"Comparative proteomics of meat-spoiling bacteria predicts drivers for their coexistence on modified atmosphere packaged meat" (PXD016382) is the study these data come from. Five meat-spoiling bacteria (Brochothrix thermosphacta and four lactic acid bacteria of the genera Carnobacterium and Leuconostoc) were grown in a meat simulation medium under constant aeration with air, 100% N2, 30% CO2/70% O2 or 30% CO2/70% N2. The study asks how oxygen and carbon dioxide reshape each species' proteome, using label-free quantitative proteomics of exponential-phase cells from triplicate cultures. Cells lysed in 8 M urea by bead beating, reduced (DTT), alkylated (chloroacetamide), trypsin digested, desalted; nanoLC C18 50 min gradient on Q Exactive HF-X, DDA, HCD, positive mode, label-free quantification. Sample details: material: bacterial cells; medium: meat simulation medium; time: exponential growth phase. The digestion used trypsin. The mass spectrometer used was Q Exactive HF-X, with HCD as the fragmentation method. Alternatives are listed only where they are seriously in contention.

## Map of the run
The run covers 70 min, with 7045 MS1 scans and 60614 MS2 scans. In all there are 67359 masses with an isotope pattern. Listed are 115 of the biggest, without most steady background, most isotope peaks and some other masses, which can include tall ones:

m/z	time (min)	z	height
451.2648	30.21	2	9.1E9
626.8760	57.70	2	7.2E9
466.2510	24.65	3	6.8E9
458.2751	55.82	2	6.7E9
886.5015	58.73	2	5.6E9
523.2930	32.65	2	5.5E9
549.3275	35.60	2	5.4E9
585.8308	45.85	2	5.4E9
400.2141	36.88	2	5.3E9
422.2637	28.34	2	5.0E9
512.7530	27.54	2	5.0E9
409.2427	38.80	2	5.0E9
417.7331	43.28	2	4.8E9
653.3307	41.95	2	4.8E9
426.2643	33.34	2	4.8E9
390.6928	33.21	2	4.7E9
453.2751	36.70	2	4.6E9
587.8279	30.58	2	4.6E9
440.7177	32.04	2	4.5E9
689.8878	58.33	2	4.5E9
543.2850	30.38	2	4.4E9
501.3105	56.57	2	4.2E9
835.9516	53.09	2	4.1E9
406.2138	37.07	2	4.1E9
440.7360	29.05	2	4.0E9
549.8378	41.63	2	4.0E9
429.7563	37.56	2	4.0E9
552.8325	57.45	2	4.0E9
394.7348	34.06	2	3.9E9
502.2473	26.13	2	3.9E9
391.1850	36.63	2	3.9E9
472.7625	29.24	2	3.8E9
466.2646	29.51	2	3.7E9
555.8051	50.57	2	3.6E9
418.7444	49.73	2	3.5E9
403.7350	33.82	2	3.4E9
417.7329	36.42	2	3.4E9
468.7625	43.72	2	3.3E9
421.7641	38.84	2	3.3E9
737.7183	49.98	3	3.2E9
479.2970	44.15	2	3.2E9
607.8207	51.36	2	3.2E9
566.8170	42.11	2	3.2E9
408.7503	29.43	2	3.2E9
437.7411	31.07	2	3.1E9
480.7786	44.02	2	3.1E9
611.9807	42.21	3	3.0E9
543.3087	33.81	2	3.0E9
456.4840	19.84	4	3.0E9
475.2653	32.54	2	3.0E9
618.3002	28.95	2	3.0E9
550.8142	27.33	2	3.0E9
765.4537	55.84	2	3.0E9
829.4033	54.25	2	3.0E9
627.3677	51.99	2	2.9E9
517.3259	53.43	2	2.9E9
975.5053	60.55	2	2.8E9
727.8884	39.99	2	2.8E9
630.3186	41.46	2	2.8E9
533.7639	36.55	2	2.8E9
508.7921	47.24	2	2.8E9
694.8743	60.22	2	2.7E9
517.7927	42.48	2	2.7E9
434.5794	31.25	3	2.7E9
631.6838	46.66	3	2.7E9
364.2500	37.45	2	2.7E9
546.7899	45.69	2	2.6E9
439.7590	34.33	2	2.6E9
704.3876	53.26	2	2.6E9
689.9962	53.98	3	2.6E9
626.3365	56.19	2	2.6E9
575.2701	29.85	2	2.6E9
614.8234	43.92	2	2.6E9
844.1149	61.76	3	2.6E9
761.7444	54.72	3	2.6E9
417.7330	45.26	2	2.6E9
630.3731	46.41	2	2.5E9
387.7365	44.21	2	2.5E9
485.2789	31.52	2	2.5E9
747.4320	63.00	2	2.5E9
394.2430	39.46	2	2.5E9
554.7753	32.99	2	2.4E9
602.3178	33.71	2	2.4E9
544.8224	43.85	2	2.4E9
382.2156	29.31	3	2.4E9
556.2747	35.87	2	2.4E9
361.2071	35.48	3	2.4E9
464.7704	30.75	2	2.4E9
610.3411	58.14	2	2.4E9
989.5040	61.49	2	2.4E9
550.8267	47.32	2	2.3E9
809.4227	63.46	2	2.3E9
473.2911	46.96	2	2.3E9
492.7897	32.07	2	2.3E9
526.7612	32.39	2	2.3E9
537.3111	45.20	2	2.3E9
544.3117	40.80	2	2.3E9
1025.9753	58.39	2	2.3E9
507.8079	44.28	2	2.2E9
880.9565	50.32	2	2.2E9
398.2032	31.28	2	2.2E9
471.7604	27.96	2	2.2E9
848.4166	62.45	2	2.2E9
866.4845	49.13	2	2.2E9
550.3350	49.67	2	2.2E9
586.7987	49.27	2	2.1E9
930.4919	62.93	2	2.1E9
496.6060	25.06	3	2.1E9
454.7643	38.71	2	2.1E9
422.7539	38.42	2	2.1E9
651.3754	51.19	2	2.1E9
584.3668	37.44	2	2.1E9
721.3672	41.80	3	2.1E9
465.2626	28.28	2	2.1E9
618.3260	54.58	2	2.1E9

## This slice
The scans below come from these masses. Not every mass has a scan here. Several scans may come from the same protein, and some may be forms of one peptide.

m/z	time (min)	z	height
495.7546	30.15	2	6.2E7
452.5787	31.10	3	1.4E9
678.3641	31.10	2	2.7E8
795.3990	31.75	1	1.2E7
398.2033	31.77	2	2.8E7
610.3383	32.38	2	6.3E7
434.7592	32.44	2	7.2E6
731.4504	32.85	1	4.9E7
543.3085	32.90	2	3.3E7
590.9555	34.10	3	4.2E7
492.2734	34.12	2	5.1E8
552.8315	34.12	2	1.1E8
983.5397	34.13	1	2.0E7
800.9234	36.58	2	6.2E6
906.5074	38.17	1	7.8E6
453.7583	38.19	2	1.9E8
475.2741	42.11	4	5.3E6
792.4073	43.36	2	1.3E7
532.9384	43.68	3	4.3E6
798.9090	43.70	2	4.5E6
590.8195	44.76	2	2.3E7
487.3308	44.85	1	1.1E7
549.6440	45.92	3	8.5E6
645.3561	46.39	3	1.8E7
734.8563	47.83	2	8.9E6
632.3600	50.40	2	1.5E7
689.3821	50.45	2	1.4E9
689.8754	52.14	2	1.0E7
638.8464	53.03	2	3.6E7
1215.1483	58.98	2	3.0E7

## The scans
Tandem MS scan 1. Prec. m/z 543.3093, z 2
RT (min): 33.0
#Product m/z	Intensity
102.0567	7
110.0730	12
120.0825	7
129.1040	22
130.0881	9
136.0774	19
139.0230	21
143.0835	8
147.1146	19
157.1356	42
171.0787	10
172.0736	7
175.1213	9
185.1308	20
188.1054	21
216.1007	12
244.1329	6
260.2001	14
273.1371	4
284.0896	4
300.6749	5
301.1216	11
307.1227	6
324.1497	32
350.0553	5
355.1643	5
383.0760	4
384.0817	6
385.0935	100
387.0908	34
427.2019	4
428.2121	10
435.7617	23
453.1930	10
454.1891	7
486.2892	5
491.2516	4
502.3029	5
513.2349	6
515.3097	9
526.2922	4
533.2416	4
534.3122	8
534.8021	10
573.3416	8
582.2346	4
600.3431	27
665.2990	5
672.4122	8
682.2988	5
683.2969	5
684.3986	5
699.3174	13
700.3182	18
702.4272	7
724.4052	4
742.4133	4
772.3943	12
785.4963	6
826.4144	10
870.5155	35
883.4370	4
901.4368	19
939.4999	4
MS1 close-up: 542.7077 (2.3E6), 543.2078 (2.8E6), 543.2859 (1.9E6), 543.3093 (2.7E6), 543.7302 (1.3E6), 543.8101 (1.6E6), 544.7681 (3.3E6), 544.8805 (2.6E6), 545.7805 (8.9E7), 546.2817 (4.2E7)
Peak annotations: y_1 147.11; y_5 502.30; y_6 573.34; y_7 672.41; y_8 785.50; y_10^2 486.29; b_2 172.07; b_10 939.50; y_1-18 129.10; y_1-17 130.09; b_3-17 284.09; imm(E) 102.06
Possible identities: {"NGEIVAGVAQK": "high"}
Source protein: Oligopeptide ABC transporter, periplasmic oligopeptide-binding protein OppA (TC 3.A.1.5.1) (C122C_1493, A0ABM9V7F6)

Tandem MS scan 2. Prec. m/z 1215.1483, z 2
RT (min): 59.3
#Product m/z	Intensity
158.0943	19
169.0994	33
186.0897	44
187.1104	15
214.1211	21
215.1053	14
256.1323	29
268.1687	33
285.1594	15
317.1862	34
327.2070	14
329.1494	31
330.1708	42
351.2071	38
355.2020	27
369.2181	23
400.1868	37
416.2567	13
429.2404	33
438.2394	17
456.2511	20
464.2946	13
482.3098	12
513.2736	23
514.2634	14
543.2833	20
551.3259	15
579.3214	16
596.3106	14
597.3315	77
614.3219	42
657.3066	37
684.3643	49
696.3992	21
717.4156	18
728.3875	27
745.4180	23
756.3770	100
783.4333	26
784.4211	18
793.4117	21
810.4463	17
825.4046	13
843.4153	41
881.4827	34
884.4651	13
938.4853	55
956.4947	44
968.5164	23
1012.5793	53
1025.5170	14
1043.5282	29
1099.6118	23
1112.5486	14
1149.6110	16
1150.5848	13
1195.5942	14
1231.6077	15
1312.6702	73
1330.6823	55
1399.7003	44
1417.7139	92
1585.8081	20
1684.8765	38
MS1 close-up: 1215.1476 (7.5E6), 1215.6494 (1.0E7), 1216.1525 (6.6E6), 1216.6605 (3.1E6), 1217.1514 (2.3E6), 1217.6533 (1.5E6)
Peak annotations: y_3 317.19; y_4 416.26; y_7 745.42; y_10 1012.58; y_11 1099.61; b_6 657.31; b_7 756.38; b_8 843.42; b_9 956.49; b_10 1043.53; b_12 1231.61; b_13 1330.68; b_14 1417.71; b_16 1585.81; b_16^2 793.41; b_17 1684.88; y_5-18 513.27; y_7-17 728.39; b_8-18 825.40; b_9-18 938.49; b_10-18 1025.52; b_11-18 1112.55; b_13-18 1312.67; b_14-18 1399.70; b_18-18^2 884.47; internal-NA-28 158.09; internal-PA 169.10; internal-NA 186.09; internal-VS 187.11; internal-VN 214.12; internal-DV 215.11; internal-SPA 256.13; internal-PAV 268.17; internal-VNA 285.16; internal-DVN 329.15; internal-TLD 330.17; internal-VSPA 355.20; internal-PAVT 369.22; internal-DVNA 400.19; internal-VTLD 429.24; internal-PAVTLD 597.33
Possible identities: {"GAYVEHVSISSTVSPAVTLDVNAL": "very high"}
Source protein: Large ribosomal subunit protein uL1 (rplA, A0A9Q3XUK3)

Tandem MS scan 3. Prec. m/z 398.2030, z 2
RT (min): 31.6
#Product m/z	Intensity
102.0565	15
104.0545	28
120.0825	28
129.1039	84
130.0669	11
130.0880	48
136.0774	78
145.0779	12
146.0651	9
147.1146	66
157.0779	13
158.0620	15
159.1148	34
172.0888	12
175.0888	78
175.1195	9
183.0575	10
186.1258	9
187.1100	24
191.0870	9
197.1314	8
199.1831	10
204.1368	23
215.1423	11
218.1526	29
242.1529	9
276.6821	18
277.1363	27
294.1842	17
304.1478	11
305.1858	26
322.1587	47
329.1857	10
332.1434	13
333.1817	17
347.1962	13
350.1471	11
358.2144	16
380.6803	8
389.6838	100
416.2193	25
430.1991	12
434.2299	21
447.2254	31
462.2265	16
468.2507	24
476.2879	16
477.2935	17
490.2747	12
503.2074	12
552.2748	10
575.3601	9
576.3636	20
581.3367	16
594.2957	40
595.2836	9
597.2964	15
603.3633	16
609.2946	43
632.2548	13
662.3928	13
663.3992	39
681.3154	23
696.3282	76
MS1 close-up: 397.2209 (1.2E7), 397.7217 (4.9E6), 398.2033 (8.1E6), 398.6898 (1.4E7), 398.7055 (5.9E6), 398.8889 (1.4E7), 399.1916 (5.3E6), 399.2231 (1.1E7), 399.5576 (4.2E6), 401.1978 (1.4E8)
Peak annotations: y_1 147.11; y_2 218.15; y_3 347.20; y_4 462.23; y_5 609.29; y_6 696.33; b_2 187.11; y_1-18 129.10; y_1-17 130.09; y_3-18 329.19; a_2 159.11; imm(E) 102.06; imm(F) 120.08
Possible identities: {"VSFDEAK": "very high"}
Source protein: Large ribosomal subunit protein uL1 (rplA, A0A9Q3XUK3)

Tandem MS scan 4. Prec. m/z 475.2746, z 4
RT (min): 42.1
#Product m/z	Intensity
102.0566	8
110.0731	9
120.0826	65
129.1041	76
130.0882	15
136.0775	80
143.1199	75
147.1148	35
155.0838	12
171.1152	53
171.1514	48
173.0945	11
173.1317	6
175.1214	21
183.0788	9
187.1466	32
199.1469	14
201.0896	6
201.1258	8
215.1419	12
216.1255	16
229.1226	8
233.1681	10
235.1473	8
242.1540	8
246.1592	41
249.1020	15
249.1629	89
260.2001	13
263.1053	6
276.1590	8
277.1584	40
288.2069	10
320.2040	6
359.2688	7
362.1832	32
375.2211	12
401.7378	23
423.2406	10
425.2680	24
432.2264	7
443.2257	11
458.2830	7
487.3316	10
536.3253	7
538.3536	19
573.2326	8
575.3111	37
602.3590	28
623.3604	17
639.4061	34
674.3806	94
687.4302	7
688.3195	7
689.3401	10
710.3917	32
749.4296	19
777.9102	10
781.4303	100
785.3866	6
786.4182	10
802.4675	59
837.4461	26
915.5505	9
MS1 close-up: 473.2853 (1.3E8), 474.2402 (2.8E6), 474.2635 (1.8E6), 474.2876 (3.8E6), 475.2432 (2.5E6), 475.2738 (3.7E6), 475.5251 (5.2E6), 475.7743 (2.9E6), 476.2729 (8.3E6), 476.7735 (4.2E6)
Peak annotations: y_1 175.12; y_2 288.21; y_3 425.27; y_4 538.35; y_5 639.41; y_5^2 320.20; y_6 802.47; y_6^2 401.74; y_7 915.55; y_7^2 458.28; y_13^2 786.42; b_2 199.15; y_13-17^2 777.91; a_2 171.15; imm(E) 102.06; imm(H) 110.07; imm(Y) 136.08
Possible identities: {"VVKPTENNTIYTLHLR": "very high"}
Source protein: Oligopeptide ABC transporter, periplasmic oligopeptide-binding protein OppA (TC 3.A.1.5.1) (C122C_1493, A0ABM9V7F6)

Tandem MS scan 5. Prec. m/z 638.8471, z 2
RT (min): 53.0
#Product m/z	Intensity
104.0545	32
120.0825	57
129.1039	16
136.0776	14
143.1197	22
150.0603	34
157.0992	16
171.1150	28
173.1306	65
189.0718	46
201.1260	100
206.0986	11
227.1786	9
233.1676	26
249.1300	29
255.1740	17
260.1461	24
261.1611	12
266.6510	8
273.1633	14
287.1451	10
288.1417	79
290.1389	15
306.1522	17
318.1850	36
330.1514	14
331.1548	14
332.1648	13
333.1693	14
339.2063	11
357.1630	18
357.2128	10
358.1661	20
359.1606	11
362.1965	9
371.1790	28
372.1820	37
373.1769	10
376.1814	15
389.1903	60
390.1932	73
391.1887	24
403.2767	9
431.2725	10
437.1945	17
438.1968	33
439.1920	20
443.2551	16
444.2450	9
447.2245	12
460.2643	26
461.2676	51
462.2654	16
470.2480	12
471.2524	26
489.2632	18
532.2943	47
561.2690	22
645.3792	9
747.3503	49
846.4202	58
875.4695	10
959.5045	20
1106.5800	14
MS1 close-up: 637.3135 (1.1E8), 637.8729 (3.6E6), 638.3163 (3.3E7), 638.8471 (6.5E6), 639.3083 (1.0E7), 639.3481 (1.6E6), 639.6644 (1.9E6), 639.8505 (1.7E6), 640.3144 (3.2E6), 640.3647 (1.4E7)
Peak annotations: y_4 447.22; y_5 561.27; y_6 747.35; y_7 846.42; y_8 959.50; y_9 1106.58; b_2 171.12; b_3 318.19; b_4 431.27; y_1-18 129.10; y_3-17 359.16; y_8-18^2 471.25; a_2 143.12; a_4 403.28; imm(F) 120.08
Possible identities: {"VAFIVWNANDK": "very high"}
Source protein: Oligopeptide ABC transporter, periplasmic oligopeptide-binding protein OppA (TC 3.A.1.5.1) (C122C_1493, A0ABM9V7F6)

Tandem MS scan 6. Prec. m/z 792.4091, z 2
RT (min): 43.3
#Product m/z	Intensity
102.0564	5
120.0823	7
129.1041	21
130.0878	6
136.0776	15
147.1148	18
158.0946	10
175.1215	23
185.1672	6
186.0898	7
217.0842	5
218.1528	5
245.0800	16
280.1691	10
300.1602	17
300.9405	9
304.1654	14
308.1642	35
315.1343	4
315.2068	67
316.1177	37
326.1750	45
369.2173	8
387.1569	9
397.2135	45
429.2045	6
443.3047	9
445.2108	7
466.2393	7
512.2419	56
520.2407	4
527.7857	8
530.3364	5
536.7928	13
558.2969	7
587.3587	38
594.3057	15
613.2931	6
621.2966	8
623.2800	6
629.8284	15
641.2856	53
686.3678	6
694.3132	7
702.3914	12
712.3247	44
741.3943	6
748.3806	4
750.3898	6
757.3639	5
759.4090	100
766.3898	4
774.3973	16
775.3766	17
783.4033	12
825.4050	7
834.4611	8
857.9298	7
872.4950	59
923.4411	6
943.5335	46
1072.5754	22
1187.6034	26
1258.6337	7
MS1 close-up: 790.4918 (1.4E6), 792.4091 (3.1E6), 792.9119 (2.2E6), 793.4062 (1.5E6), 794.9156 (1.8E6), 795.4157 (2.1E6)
Peak annotations: y_1 147.11; y_2 218.15; y_3 315.21; y_4 443.30; y_5 530.34; y_6 587.36; y_7 702.39; y_8 759.41; y_9 872.50; y_10 943.53; y_11 1072.58; y_11^2 536.79; y_12 1187.60; y_12^2 594.31; y_13 1258.63; y_13^2 629.83; y_14^2 686.37; b_3 326.18; b_4 397.21; b_5 512.24; b_6 641.29; b_7 712.32; b_8 825.41; y_1-18 129.10; y_1-17 130.09; y_8-18 741.39; y_11-18^2 527.79; b_3-18 308.16; b_6-18 623.28; b_7-18 694.31; a_4 369.22; a_6 613.29; precursor-18^2 783.40; internal-DE-28 217.08; internal-DE 245.08; internal-LAD 300.16; internal-ADE 316.12; internal-ADEA 387.16; internal-LADE 429.20; imm(E) 102.06
Possible identities: {"(pyro)-QTLADEALGDGSKPAK": "very high"}
Source protein: Oligopeptide ABC transporter, periplasmic oligopeptide-binding protein OppA (TC 3.A.1.5.1) (C122C_1493, A0ABM9V7F6)

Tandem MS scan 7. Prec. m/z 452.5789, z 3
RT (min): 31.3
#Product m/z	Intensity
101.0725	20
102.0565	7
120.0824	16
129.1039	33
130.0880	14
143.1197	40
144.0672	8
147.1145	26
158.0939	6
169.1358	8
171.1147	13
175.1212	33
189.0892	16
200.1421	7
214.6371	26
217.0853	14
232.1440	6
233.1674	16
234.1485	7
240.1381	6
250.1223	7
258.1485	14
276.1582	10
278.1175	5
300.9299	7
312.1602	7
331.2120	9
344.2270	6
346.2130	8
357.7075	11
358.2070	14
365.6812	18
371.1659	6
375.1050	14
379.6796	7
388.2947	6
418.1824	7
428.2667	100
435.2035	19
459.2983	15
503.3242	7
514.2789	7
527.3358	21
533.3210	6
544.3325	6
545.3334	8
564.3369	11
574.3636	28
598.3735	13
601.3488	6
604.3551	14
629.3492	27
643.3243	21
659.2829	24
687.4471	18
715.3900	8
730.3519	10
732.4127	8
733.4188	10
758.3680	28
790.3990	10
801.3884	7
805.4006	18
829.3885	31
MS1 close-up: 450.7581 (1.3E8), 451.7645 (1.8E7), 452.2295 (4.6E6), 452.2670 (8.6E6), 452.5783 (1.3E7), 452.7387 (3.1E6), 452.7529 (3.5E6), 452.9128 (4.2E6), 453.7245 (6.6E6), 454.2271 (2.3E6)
Peak annotations: y_1 175.12; y_2 232.14; y_3 331.21; y_4 428.27; y_4^2 214.64; y_5 527.34; y_6 598.37; b_2 217.09; b_6 659.28; b_7^2 379.68; b_8 829.39; y_1-17 158.09; b_7-17^2 371.17; a_2 189.09
Possible identities: {"TDRDGNVAVPVGR": "very high"}
Source protein: Large ribosomal subunit protein uL1 (rplA, A0A9Q3XUK3)

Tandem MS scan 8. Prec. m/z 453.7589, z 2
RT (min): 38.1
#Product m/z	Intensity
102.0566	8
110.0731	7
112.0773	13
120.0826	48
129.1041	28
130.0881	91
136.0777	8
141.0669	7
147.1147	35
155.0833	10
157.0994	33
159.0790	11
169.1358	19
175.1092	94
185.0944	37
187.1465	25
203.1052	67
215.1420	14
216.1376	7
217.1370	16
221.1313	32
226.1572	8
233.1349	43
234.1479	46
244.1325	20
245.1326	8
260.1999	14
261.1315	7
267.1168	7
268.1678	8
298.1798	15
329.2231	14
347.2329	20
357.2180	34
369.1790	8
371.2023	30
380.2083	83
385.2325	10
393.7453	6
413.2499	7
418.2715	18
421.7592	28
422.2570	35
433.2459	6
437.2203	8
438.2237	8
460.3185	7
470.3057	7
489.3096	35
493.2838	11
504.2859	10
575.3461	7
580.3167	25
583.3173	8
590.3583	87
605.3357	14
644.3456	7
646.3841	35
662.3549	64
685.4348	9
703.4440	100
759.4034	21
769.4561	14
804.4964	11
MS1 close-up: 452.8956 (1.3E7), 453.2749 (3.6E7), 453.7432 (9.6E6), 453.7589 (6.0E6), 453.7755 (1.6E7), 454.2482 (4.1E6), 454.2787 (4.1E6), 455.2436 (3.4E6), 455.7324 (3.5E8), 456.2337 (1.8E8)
Peak annotations: y_1 147.11; y_2 260.20; y_4 460.32; y_5 575.35; y_6 646.38; b_2 261.13; y_1-18 129.10; y_1-17 130.09; b_3-64 268.17; b_6-64 583.32; a_2 233.13; precursor-64^2 421.76
Possible identities: {"M(ox)IADTVLK": "very high"}
Source protein: Large ribosomal subunit protein uL1 (rplA, A0A9Q3XUK3)
Another precursor seems to contribute: TTLTAAISK [z=2] - b_2 203.11; y_2 234.15; y_3 347.23; y_4 418.27; y_5 489.31; y_6 590.36; y_7 703.44; y_8 804.50

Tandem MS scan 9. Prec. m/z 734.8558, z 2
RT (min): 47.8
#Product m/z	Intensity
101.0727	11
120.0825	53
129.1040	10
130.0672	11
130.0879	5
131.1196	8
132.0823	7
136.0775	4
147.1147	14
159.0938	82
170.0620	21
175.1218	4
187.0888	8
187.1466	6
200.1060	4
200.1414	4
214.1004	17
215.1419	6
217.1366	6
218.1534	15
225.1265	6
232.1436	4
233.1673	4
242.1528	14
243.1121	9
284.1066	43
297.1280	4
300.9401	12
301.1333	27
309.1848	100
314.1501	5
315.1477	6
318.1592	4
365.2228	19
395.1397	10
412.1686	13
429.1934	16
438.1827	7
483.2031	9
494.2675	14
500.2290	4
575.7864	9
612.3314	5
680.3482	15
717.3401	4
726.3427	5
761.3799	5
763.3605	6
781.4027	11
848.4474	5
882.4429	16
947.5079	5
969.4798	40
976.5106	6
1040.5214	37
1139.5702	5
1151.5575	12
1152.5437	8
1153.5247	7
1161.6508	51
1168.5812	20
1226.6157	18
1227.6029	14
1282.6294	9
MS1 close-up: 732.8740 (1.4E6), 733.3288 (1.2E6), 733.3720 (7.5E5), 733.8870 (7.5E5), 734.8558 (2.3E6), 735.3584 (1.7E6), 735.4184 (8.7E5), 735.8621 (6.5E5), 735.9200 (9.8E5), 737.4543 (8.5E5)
Peak annotations: y_1 147.11; y_2 218.15; y_3 365.22; y_4 494.27; y_5 680.35; y_6 781.40; y_7 882.44; y_8 969.48; y_9 1040.52; y_10 1168.58; y_11 1282.63; b_2 301.13; b_3 429.19; b_4 500.23; y_1-18 129.10; y_1-17 130.09; y_2-18 200.14; y_10-17 1151.56; y_10-18^2 575.79; b_2-17 284.11; b_3-17 412.17; b_4-17 483.20; precursor-17^2 726.34; internal-QA 200.11; internal-NQ 243.11; internal-NQA 314.15; imm(Q) 101.07; imm(F) 120.08; imm(W) 159.09
Possible identities: {"WNQASTTWEFAK": "very high"}
Source protein: Oligopeptide ABC transporter, periplasmic oligopeptide-binding protein OppA (TC 3.A.1.5.1) (C122C_1493, A0ABM9V7F6)

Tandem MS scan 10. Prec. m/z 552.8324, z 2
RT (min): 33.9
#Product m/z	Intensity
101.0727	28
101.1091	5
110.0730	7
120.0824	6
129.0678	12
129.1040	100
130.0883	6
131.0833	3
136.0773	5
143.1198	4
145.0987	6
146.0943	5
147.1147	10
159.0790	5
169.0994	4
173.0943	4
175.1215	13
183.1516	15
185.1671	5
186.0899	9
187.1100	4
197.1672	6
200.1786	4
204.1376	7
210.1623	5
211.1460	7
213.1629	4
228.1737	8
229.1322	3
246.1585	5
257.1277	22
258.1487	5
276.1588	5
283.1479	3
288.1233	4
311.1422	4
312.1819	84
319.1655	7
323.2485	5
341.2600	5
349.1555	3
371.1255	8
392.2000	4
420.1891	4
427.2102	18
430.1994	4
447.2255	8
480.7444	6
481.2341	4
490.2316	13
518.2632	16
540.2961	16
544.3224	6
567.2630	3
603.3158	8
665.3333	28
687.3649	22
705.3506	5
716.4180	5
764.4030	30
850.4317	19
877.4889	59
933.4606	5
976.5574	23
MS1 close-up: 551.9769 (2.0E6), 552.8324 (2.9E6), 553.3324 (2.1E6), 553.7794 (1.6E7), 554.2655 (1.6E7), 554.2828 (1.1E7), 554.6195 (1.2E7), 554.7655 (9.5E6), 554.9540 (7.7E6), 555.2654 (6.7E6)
Peak annotations: y_1 147.11; y_3 319.17; y_4 447.23; y_5 518.26; y_6 665.33; y_7 764.40; y_8 877.49; y_9 976.56; b_2 228.17; b_3 341.26; y_1-18 129.10; y_1-17 130.09; y_4-17 430.20; b_2-18 210.16; b_2-17 211.15; b_3-18 323.25; a_1 101.11; a_2 200.18; precursor-17^2 544.32; internal-AQG 257.13; imm(Q) 101.07; imm(F) 120.08
Possible identities: {"KVIVFAQGDK": "very high"}
Source protein: Large ribosomal subunit protein uL1 (rplA, A0A9Q3XUK3)

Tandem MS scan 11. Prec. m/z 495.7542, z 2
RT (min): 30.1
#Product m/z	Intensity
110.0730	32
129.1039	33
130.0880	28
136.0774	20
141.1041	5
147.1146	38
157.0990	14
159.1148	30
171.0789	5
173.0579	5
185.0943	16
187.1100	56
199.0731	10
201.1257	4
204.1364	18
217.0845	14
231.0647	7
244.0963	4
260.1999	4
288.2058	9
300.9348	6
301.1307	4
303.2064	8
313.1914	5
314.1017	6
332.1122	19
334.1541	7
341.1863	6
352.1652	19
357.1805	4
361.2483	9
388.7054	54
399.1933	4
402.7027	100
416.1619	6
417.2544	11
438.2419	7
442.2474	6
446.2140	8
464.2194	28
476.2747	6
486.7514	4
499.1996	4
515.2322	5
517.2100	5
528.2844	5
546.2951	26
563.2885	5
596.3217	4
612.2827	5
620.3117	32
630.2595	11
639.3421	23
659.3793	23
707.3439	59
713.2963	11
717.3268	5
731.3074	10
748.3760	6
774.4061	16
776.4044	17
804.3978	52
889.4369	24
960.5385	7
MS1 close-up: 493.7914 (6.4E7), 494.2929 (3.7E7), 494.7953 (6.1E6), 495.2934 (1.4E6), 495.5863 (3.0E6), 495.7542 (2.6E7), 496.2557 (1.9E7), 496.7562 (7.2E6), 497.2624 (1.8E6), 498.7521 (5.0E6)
Peak annotations: y_1 147.11; y_2 260.20; y_3 361.25; y_4 476.27; y_5 639.34; y_6 776.40; y_6^2 388.71; y_7^2 438.24; b_3 352.17; b_4 515.23; b_5 630.26; b_6 731.31; y_1-18 129.10; y_1-17 130.09; b_3-18 334.15; b_6-18 713.30; a_2 187.11; precursor-18^2 486.75; internal-HYD 416.16; internal-HYDT 517.21; imm(H) 110.07; imm(Y) 136.08
Possible identities: {"DVHYDTIK": "very high"}
Source protein: Oligopeptide ABC transporter, periplasmic oligopeptide-binding protein OppA (TC 3.A.1.5.1) (C122C_1493, A0ABM9V7F6)

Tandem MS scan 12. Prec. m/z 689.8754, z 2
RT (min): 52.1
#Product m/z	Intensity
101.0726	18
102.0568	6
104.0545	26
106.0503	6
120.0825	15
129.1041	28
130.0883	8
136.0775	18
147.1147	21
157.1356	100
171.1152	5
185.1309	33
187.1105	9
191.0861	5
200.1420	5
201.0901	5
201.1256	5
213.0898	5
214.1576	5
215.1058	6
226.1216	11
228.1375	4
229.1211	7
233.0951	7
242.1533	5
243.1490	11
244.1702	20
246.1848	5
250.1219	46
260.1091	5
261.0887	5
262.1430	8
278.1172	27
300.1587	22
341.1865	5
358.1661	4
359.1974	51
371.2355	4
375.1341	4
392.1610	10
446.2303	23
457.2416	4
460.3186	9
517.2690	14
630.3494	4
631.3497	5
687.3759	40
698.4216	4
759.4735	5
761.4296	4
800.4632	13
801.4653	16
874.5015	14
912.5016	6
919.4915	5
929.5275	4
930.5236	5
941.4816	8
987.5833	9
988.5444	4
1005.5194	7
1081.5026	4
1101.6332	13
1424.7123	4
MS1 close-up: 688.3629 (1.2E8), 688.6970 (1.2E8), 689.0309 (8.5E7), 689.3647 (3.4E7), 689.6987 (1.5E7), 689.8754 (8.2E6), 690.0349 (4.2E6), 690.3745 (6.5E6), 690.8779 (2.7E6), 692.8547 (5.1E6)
Peak annotations: y_1 147.11; y_2 246.18; y_4 460.32; y_7 759.47; y_8 874.50; y_9 987.58; y_10 1101.63; b_2 278.12; b_3 392.16; y_1-18 129.10; y_1-17 130.09; y_7-18^2 371.24; b_2-18 260.11; b_2-17 261.09; b_3-17 375.13; a_2 250.12; internal-EAV 300.16; internal-LN(deam)E 358.17; imm(E) 102.06; imm(Y) 136.08
Possible identities: {"NYNLN(deam)EAVTLVK": "very high"}
Source protein: Large ribosomal subunit protein uL1 (rplA, A0A9Q3XUK3)

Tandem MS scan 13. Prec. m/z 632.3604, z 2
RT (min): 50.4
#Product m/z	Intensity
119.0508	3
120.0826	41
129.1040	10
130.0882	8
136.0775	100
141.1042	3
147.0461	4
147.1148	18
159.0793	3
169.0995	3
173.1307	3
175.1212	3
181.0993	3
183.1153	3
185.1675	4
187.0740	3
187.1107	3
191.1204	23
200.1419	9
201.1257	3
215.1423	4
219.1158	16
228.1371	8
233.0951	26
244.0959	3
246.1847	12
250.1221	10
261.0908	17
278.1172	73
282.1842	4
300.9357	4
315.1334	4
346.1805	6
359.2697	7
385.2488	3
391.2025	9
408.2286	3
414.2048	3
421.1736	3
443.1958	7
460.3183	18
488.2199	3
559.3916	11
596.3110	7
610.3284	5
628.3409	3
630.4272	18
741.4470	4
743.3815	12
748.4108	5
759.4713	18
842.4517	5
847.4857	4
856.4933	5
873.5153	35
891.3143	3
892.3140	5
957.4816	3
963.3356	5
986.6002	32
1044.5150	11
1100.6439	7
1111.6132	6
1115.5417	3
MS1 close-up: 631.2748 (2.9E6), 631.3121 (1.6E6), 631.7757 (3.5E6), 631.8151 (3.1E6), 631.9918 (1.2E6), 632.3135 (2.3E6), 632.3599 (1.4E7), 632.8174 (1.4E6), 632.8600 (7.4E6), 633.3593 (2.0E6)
Relative to scan 12, the neutral mass is about 115.03 Da lighter. Shared peaks include that scan's y_1, y_2, y_4 and y_7. Moved by the same mass: scan 12's y_10 to 986.60 (y_9 here).
Peak annotations: y_1 147.11; y_2 246.18; y_3 359.27; y_4 460.32; y_5 559.39; y_6 630.43; y_7 759.47; y_8 873.52; y_9 986.60; y_10 1100.64; b_2 278.12; b_3 391.20; y_1-18 129.10; y_1-17 130.09; y_8-17 856.49; b_2-17 261.09; b_4-17 488.22; a_2 250.12; internal-VT-28 173.13; internal-VT-18 183.12; internal-NL-28 200.14; internal-VT 201.13; internal-TL 215.14; internal-NL 228.14; internal-NE 244.10; internal-NEA 315.13; internal-AVTL 385.25; internal-NEAV 414.20; imm(Y) 136.08
Possible identities: {"YNLNEAVTLVK": "very high"}
Source protein: Large ribosomal subunit protein uL1 (rplA, A0A9Q3XUK3)

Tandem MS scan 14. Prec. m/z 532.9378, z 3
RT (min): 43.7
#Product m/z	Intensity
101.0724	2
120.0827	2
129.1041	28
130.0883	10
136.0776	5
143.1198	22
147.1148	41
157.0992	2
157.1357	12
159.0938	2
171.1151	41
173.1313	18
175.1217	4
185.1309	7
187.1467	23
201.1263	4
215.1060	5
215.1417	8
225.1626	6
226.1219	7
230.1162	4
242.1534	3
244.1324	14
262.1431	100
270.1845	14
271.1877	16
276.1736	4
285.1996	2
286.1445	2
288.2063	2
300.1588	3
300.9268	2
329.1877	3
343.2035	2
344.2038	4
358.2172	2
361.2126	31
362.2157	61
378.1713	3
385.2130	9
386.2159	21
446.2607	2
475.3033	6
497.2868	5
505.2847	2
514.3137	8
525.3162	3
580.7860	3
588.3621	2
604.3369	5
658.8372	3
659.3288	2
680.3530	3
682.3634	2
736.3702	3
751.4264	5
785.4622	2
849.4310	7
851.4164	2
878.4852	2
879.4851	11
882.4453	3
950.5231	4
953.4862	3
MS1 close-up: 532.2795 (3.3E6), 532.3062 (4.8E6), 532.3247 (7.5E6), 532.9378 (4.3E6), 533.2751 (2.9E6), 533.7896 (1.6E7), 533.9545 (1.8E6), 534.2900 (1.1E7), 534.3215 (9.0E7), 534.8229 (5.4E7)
Against scan 9, the neutral mass is about 128.09 Da heavier. Recurring here: scan 9's y_1, y_5 and y_7.
Peak annotations: y_1 147.11; y_5 680.35; y_7 882.45; y_1-17 130.09; y_2-17 201.13; imm(Q) 101.07; imm(F) 120.08; imm(W) 159.09
Possible identities: {"KWNQASTTWEFAK": "high"}
Source protein: Oligopeptide ABC transporter, periplasmic oligopeptide-binding protein OppA (TC 3.A.1.5.1) (C122C_1493, A0ABM9V7F6)

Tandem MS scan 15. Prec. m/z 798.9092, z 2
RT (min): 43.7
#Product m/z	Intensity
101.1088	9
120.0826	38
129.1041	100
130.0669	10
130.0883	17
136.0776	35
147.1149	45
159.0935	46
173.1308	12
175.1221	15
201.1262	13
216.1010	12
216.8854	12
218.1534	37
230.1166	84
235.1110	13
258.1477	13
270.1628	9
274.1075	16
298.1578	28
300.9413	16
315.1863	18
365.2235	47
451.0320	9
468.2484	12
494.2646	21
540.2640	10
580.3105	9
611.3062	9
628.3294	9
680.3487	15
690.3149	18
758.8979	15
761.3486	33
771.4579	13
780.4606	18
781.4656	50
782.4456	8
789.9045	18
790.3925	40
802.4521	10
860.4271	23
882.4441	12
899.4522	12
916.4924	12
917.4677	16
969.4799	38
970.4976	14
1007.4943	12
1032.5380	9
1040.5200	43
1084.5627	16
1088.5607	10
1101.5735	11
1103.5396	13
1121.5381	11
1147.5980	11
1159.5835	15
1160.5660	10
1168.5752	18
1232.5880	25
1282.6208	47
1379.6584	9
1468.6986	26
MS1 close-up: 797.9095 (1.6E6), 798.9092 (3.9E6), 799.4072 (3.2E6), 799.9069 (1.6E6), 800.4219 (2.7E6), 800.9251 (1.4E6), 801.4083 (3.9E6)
Same neutral mass as scan 14, in a different charge state and at about the same time. Shared peaks include scan 14's y_1, y_5 and y_7.
Peak annotations: y_1 147.11; y_2 218.15; y_3 365.22; y_4 494.26; y_5 680.35; y_7 882.44; y_8 969.48; y_9 1040.52; y_10 1168.58; y_11 1282.62; y_12 1468.70; b_2 315.19; b_5 628.33; b_8 917.47; b_9 1103.54; b_10 1232.59; b_11 1379.66; y_1-18 129.10; y_1-17 130.09; y_2-17 201.13; b_2-17 298.16; b_4-17 540.26; b_5-17 611.31; b_8-18 899.45; a_1 101.11; precursor-18^2 789.90; precursor-17^2 790.39; imm(F) 120.08; imm(W) 159.09
Possible identities: {"KWNQASTTWEFAK": "high"}
Source protein: Oligopeptide ABC transporter, periplasmic oligopeptide-binding protein OppA (TC 3.A.1.5.1) (C122C_1493, A0ABM9V7F6)

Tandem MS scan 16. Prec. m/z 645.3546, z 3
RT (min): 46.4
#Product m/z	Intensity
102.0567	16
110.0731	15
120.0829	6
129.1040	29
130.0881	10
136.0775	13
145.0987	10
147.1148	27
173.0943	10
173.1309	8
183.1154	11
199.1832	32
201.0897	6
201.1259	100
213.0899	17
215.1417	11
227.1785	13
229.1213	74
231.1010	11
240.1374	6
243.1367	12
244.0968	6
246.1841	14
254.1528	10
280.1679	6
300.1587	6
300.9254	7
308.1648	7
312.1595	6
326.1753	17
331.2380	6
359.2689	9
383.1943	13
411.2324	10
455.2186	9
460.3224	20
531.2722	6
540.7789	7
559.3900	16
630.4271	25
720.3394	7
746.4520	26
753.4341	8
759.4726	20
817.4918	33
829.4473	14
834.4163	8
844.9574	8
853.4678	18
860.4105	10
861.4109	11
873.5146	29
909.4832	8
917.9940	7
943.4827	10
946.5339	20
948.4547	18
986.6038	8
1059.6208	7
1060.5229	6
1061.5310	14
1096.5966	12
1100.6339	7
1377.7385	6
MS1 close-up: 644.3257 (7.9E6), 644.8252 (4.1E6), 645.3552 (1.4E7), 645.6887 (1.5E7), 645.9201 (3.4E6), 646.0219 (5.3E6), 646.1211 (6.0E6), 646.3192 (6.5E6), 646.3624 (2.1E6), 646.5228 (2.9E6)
Against scan 13, this peptide measures about 670.34 Da heavier. The peaks in common include that scan's y_3, y_4, y_5, y_6, y_7, y_8, y_9 and y_10. Shifted by that mass: that scan's b_2 to 948.45 (b_8 here), b_3 to 1061.53 (b_9 here).
Peak annotations: y_1 147.11; y_2 246.18; y_3 359.27; y_4 460.32; y_5 559.39; y_6 630.43; y_7 759.47; y_8 873.51; y_9 986.60; y_10 1100.63; y_12 1377.74; y_13^2 753.43; y_15^2 853.47; y_16^2 917.99; b_2 229.12; b_3 300.16; b_7 834.42; b_8 948.45; b_9 1061.53; b_9^2 531.27; y_1-18 129.10; y_1-17 130.09; y_15-17^2 844.96; y_16-17^2 909.48; a_2 201.13; internal-EA-28 173.09; internal-EA 201.09; internal-TL 215.14; internal-NE 244.10; imm(E) 102.06; imm(Y) 136.08
Possible identities: {"VEAEKNYNLNEAVTLVK": "very high"}
Source protein: Large ribosomal subunit protein uL1 (rplA, A0A9Q3XUK3)
Another precursor seems to contribute: ETLEATGASVALK [z=2] - b_2 231.10; y_3 331.24; y_8 746.45; y_9 817.49; b_9 860.41; y_10 946.53; y_11 1059.62

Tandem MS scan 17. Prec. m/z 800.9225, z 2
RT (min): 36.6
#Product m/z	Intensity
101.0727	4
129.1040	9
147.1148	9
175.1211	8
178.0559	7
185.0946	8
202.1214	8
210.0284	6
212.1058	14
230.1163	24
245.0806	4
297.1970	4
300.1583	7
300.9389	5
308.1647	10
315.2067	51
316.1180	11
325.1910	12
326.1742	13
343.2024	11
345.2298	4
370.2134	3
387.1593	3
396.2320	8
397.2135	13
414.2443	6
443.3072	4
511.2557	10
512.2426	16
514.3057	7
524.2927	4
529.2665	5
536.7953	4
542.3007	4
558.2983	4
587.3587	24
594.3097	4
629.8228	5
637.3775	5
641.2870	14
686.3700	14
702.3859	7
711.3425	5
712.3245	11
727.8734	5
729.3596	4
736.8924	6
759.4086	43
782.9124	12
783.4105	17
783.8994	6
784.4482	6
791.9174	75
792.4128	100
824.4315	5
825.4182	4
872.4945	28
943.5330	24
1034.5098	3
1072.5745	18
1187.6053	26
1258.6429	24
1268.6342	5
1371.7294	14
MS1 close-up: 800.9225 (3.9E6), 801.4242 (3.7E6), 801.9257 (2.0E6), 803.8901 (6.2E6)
Compared with scan 6, this peptide measures about 17.03 Da heavier. Shared peaks include scan 6's y_10, y_11, y_11^2, y_12, y_12^2, y_13, y_13^2 and y_14^2. Shifted by that mass: that scan's b_3 to 343.20, b_4 to 414.24, b_5 to 529.27.
Peak annotations: y_1 147.11; y_3 315.21; y_4 443.31; y_6 587.36; y_7 702.39; y_8 759.41; y_9 872.49; y_10 943.53; y_11 1072.57; y_11^2 536.80; y_12 1187.61; y_12^2 594.31; y_13 1258.64; y_13^2 629.82; y_14 1371.73; y_14^2 686.37; y_15^2 736.89; b_2 230.12; b_3 343.20; b_4 414.24; b_5 529.27; b_15^2 727.87; y_1-18 129.10; y_3-18 297.20; b_2-18 212.11; b_3-18 325.19; b_3-17 326.17; b_4-18 396.23; b_4-17 397.21; b_5-18 511.26; b_5-17 512.24; b_6-17 641.29; b_7-18 711.34; b_7-17 712.32; b_8-18 824.43; b_13-18 1268.63; a_1 101.07; a_2 202.12; precursor-18^2 791.92; precursor-17^2 792.41; internal-DE 245.08; internal-LAD 300.16; internal-ADE 316.12; internal-GSKP 370.21
Possible identities: {"QTLADEALGDGSKPAK": "very high"}
Source protein: Oligopeptide ABC transporter, periplasmic oligopeptide-binding protein OppA (TC 3.A.1.5.1) (C122C_1493, A0ABM9V7F6)

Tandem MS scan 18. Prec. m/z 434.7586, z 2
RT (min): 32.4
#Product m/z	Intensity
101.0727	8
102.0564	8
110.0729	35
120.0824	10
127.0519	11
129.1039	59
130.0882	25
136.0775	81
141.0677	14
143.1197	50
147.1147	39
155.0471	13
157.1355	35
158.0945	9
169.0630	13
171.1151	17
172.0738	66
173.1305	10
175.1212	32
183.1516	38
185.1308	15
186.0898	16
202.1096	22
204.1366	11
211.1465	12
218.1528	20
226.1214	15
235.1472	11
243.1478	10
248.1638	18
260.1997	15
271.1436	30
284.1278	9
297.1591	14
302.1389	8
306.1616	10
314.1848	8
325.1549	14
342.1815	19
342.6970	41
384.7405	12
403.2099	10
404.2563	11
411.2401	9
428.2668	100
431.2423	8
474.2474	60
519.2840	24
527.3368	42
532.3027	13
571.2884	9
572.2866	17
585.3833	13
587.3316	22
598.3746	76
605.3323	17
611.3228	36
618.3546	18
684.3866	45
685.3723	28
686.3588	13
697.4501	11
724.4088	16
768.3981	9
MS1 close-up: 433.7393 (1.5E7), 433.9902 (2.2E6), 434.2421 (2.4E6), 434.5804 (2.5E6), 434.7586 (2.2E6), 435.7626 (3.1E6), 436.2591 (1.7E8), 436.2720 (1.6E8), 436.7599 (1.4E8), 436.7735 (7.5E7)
Relative to scan 7, the neutral mass is about 487.21 Da lighter. The peaks in common include scan 7's y_1, y_4, y_5 and y_6. Moved by the same mass: scan 7's b_6 to 172.07 (b_2 here), b_8 to 342.18 (b_4 here).
Peak annotations: y_1 175.12; y_4 428.27; y_5 527.34; y_6 598.37; y_7 697.45; b_2 172.07; b_3 271.14; b_4 342.18; y_1-17 158.09; y_3-17 314.18; y_4-17 411.24; b_2-17 155.05; b_4-17 325.15; a_3 243.15
Possible identities: {"GNVAVPVGR": "very high"}
Source protein: Large ribosomal subunit protein uL1 (rplA, A0A9Q3XUK3)

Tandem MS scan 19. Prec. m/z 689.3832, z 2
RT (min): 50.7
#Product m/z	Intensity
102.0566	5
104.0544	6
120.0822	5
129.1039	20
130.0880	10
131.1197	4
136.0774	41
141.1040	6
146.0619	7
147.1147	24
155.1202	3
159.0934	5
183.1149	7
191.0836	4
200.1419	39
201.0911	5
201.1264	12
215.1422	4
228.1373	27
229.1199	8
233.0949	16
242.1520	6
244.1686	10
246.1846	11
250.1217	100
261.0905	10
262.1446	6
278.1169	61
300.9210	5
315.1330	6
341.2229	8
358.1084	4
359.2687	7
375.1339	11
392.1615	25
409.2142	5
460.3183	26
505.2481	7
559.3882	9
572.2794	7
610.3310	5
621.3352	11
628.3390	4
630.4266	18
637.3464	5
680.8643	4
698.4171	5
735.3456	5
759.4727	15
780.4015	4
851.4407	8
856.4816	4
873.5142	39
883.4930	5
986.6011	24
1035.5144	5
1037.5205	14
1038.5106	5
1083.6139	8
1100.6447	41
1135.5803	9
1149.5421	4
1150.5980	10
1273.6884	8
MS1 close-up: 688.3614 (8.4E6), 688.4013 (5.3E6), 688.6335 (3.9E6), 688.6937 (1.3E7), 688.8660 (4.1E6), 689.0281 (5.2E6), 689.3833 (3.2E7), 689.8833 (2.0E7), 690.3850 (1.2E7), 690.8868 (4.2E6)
Against scan 12, this peptide measures about 0.98 Da lighter. The peaks in common include that scan's b_2, b_3, y_1, y_2, y_4 and y_7. Moved by the same mass: scan 12's y_8 to 873.51, y_9 to 986.60, y_10 to 1100.64.
Peak annotations: y_1 147.11; y_2 246.18; y_3 359.27; y_4 460.32; y_5 559.39; y_6 630.43; y_7 759.47; y_8 873.51; y_9 986.60; y_10 1100.64; b_2 278.12; b_3 392.16; b_4 505.25; y_1-18 129.10; y_1-17 130.09; y_8-17 856.48; y_10-17 1083.61; b_2-17 261.09; b_3-17 375.13; a_2 250.12; precursor-17^2 680.86; internal-VT-18 183.11; internal-NL-28 200.14; internal-EA 201.09; internal-VT 201.13; internal-TL 215.14; internal-NL 228.14; internal-NEA 315.13; imm(E) 102.06; imm(Y) 136.08
Possible identities: {"NYNLNEAVTLVK": "very high"}
Source protein: Large ribosomal subunit protein uL1 (rplA, A0A9Q3XUK3)

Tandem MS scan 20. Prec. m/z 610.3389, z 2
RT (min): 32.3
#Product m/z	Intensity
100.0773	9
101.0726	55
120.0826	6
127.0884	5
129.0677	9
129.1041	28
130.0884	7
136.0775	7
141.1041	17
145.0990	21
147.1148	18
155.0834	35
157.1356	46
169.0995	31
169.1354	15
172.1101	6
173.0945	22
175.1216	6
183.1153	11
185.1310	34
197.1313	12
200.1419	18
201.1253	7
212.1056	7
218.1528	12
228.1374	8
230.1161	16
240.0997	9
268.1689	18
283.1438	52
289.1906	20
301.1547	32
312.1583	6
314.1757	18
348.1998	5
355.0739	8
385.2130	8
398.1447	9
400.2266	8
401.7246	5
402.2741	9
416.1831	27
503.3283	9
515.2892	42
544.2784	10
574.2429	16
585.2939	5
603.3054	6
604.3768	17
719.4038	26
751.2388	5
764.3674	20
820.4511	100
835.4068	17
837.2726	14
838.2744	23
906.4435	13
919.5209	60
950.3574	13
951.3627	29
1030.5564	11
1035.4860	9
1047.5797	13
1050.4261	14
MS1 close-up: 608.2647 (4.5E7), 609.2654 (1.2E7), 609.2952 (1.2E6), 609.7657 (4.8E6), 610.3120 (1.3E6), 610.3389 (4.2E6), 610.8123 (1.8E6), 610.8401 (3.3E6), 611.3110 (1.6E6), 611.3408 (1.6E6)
Peak annotations: y_1 147.11; y_2 218.15; y_3 289.19; y_4 402.27; y_5 503.33; y_6 604.38; y_7 719.40; y_8 820.45; y_9 919.52; y_10 1047.58; b_2 173.09; b_3 301.15; b_4 400.23; y_1-18 129.10; y_1-17 130.09; y_2-18 200.14; y_2-17 201.13; y_8-18^2 401.72; y_10-17 1030.56; y_10-18^2 515.29; b_2-18 155.08; b_3-18 283.14; a_2 145.10; internal-LA-28 157.14; internal-LA 185.13; internal-TQ-18 212.11; internal-QV 228.14; internal-TQ 230.12; imm(Q) 101.07
Possible identities: {"ATQVTDTTLAAK": "very high"}
Source protein: Oligopeptide ABC transporter, periplasmic oligopeptide-binding protein OppA (TC 3.A.1.5.1) (C122C_1493, A0ABM9V7F6)

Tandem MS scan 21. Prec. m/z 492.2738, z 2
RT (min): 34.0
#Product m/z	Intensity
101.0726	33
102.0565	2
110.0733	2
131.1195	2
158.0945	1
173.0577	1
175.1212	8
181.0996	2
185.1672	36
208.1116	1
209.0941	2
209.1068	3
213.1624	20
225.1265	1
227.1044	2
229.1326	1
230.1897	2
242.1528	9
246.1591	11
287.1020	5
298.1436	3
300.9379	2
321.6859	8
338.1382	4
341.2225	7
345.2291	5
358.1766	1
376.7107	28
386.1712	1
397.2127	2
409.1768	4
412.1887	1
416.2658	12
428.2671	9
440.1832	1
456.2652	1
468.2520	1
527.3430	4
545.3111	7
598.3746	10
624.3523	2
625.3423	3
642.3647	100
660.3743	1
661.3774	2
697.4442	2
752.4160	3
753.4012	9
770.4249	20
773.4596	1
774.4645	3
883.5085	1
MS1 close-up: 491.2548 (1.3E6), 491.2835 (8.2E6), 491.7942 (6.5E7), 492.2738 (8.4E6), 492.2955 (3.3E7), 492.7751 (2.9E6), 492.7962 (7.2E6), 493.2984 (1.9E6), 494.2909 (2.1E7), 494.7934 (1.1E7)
Relative to scan 18, this peptide measures about 115.03 Da heavier. Recurring here: scan 18's y_1, y_4, y_6 and y_7. Shifted by that mass: that scan's b_2 to 287.10 (b_3 here), b_3 to 386.17 (b_4 here).
Peak annotations: y_1 175.12; y_4 428.27; y_6 598.37; y_7 697.44; b_2 173.06; b_3 287.10; b_4 386.17; y_1-17 158.09; b_5-17 440.18; a_4 358.18
Possible identities: {"DGNVAVPVGR": "high"}
Source protein: Large ribosomal subunit protein uL1 (rplA, A0A9Q3XUK3)
Another precursor seems to contribute: VLQPEAVAR [z=2] - b_2 213.16; y_2 246.16; b_3 341.22; y_3 345.23; y_4 416.27; y_5 545.31; y_6 642.36; y_7 770.42; y_8 883.51

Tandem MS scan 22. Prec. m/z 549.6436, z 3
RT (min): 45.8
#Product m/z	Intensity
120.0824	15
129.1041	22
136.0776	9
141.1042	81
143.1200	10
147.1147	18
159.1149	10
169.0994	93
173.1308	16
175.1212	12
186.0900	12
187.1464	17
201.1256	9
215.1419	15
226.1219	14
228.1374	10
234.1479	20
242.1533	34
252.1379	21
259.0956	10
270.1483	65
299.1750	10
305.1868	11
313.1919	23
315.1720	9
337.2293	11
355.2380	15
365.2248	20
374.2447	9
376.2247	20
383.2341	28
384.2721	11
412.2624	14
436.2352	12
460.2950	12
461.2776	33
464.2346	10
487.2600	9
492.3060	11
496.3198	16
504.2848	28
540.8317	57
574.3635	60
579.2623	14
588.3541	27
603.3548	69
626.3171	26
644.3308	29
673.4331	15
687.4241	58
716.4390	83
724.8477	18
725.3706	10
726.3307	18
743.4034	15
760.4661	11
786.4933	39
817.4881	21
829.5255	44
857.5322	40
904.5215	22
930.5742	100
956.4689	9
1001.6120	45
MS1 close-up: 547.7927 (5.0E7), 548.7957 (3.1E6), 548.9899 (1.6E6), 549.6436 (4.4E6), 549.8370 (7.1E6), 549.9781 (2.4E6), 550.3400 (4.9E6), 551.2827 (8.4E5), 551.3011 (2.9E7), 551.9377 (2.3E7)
Peak annotations: y_1 147.11; y_3 374.24; y_4 461.28; y_5 574.36; y_6 673.43; y_7 760.47; y_8 817.49; y_9 904.52; b_6 644.33; b_7 743.40; y_1-18 129.10; b_6-18 626.32
Possible identities: {"KVDEATVSGSVLSNLK": "very high"}
Source protein: Oligopeptide ABC transporter, periplasmic oligopeptide-binding protein OppA (TC 3.A.1.5.1) (C122C_1493, A0ABM9V7F6)

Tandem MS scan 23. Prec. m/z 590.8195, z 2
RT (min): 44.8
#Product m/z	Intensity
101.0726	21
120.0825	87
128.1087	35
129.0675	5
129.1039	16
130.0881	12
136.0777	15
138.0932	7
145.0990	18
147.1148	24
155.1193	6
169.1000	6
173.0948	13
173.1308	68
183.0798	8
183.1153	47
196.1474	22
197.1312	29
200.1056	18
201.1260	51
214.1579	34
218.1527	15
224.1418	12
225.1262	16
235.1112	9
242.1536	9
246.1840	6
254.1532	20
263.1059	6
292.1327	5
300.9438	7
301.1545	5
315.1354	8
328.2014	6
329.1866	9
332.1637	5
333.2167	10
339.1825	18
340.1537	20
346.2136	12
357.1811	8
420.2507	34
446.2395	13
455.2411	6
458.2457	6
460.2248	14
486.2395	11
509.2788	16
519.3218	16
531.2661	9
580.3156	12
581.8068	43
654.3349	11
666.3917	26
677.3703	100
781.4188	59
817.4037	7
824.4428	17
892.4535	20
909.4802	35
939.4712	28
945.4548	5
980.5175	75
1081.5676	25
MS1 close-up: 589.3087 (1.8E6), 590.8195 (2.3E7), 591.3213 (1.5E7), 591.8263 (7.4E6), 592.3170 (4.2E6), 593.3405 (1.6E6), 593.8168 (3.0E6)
Peak annotations: y_1 147.11; y_2 246.18; y_3 333.22; y_4 420.25; y_5 519.32; y_6 666.39; y_7 781.42; y_8 909.48; y_8^2 455.24; y_9 980.52; y_10 1081.57; b_2 201.13; y_1-18 129.10; y_1-17 130.09; y_8-17 892.45; y_8-18^2 446.24; b_2-18 183.12; b_3-18 254.15; a_2 173.13; internal-TA-28 145.10; internal-TA 173.09; internal-AQ 200.11; internal-DF-28 235.11; internal-DF 263.11; internal-TAQ 301.15; internal-AQD 315.14; imm(Q) 101.07; imm(F) 120.08
Possible identities: {"VTAQDFVSSVK": "very high"}
Source protein: Oligopeptide ABC transporter, periplasmic oligopeptide-binding protein OppA (TC 3.A.1.5.1) (C122C_1493, A0ABM9V7F6)

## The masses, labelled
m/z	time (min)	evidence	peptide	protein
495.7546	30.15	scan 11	DVHYDTIK	Oligopeptide ABC transporter, periplasmic oligopeptide-binding protein OppA (TC 3.A.1.5.1) (A0ABM9V7F6)
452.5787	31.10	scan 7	TDRDGNVAVPVGR	rplA
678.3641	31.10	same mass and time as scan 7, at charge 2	TDRDGNVAVPVGR	rplA
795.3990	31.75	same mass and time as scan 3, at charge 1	VSFDEAK	rplA
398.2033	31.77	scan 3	VSFDEAK	rplA
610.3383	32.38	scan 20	ATQVTDTTLAAK	Oligopeptide ABC transporter, periplasmic oligopeptide-binding protein OppA (TC 3.A.1.5.1) (A0ABM9V7F6)
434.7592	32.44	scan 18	GNVAVPVGR	rplA
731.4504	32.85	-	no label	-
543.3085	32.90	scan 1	NGEIVAGVAQK	Oligopeptide ABC transporter, periplasmic oligopeptide-binding protein OppA (TC 3.A.1.5.1) (A0ABM9V7F6)
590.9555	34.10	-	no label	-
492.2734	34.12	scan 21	DGNVAVPVGR	rplA
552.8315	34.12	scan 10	KVIVFAQGDK	rplA
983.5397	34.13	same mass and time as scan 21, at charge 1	DGNVAVPVGR	rplA
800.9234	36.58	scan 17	QTLADEALGDGSKPAK	Oligopeptide ABC transporter, periplasmic oligopeptide-binding protein OppA (TC 3.A.1.5.1) (A0ABM9V7F6)
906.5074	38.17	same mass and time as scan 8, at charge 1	M(ox)IADTVLK	rplA
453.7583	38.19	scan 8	M(ox)IADTVLK	rplA
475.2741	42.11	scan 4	VVKPTENNTIYTLHLR	Oligopeptide ABC transporter, periplasmic oligopeptide-binding protein OppA (TC 3.A.1.5.1) (A0ABM9V7F6)
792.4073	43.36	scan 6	(pyro)-QTLADEALGDGSKPAK	Oligopeptide ABC transporter, periplasmic oligopeptide-binding protein OppA (TC 3.A.1.5.1) (A0ABM9V7F6)
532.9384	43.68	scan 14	KWNQASTTWEFAK	Oligopeptide ABC transporter, periplasmic oligopeptide-binding protein OppA (TC 3.A.1.5.1) (A0ABM9V7F6)
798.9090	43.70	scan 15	KWNQASTTWEFAK	Oligopeptide ABC transporter, periplasmic oligopeptide-binding protein OppA (TC 3.A.1.5.1) (A0ABM9V7F6)
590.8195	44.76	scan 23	VTAQDFVSSVK	Oligopeptide ABC transporter, periplasmic oligopeptide-binding protein OppA (TC 3.A.1.5.1) (A0ABM9V7F6)
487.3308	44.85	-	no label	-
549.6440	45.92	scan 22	KVDEATVSGSVLSNLK	Oligopeptide ABC transporter, periplasmic oligopeptide-binding protein OppA (TC 3.A.1.5.1) (A0ABM9V7F6)
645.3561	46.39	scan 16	VEAEKNYNLNEAVTLVK	rplA
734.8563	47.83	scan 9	WNQASTTWEFAK	Oligopeptide ABC transporter, periplasmic oligopeptide-binding protein OppA (TC 3.A.1.5.1) (A0ABM9V7F6)
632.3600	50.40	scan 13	YNLNEAVTLVK	rplA
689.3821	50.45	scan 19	NYNLNEAVTLVK	rplA
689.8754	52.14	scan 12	NYNLN(deam)EAVTLVK	rplA
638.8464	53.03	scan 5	VAFIVWNANDK	Oligopeptide ABC transporter, periplasmic oligopeptide-binding protein OppA (TC 3.A.1.5.1) (A0ABM9V7F6)
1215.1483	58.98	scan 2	GAYVEHVSISSTVSPAVTLDVNAL	rplA

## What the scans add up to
- Scans 1, 4, 5, 6, 9, 11, 14, 15, 17, 20, 22 and 23: 10 peptides of Oligopeptide ABC transporter, periplasmic oligopeptide-binding protein OppA (TC 3.A.1.5.1) (C122C_1493, A0ABM9V7F6). These scans cover residues 72-98, 109-119, 214-226, 235-254, 260-275, 290-300 and 318-333 of its 532 residues.
- Scans 2, 3, 7, 8, 10, 12, 13, 16, 18, 19 and 21: 10 peptides of Large ribosomal subunit protein uL1 (rplA, A0A9Q3XUK3). These scans cover residues 16-32, 75-84, 166-185, 192-199 and 207-230 of its 230 residues.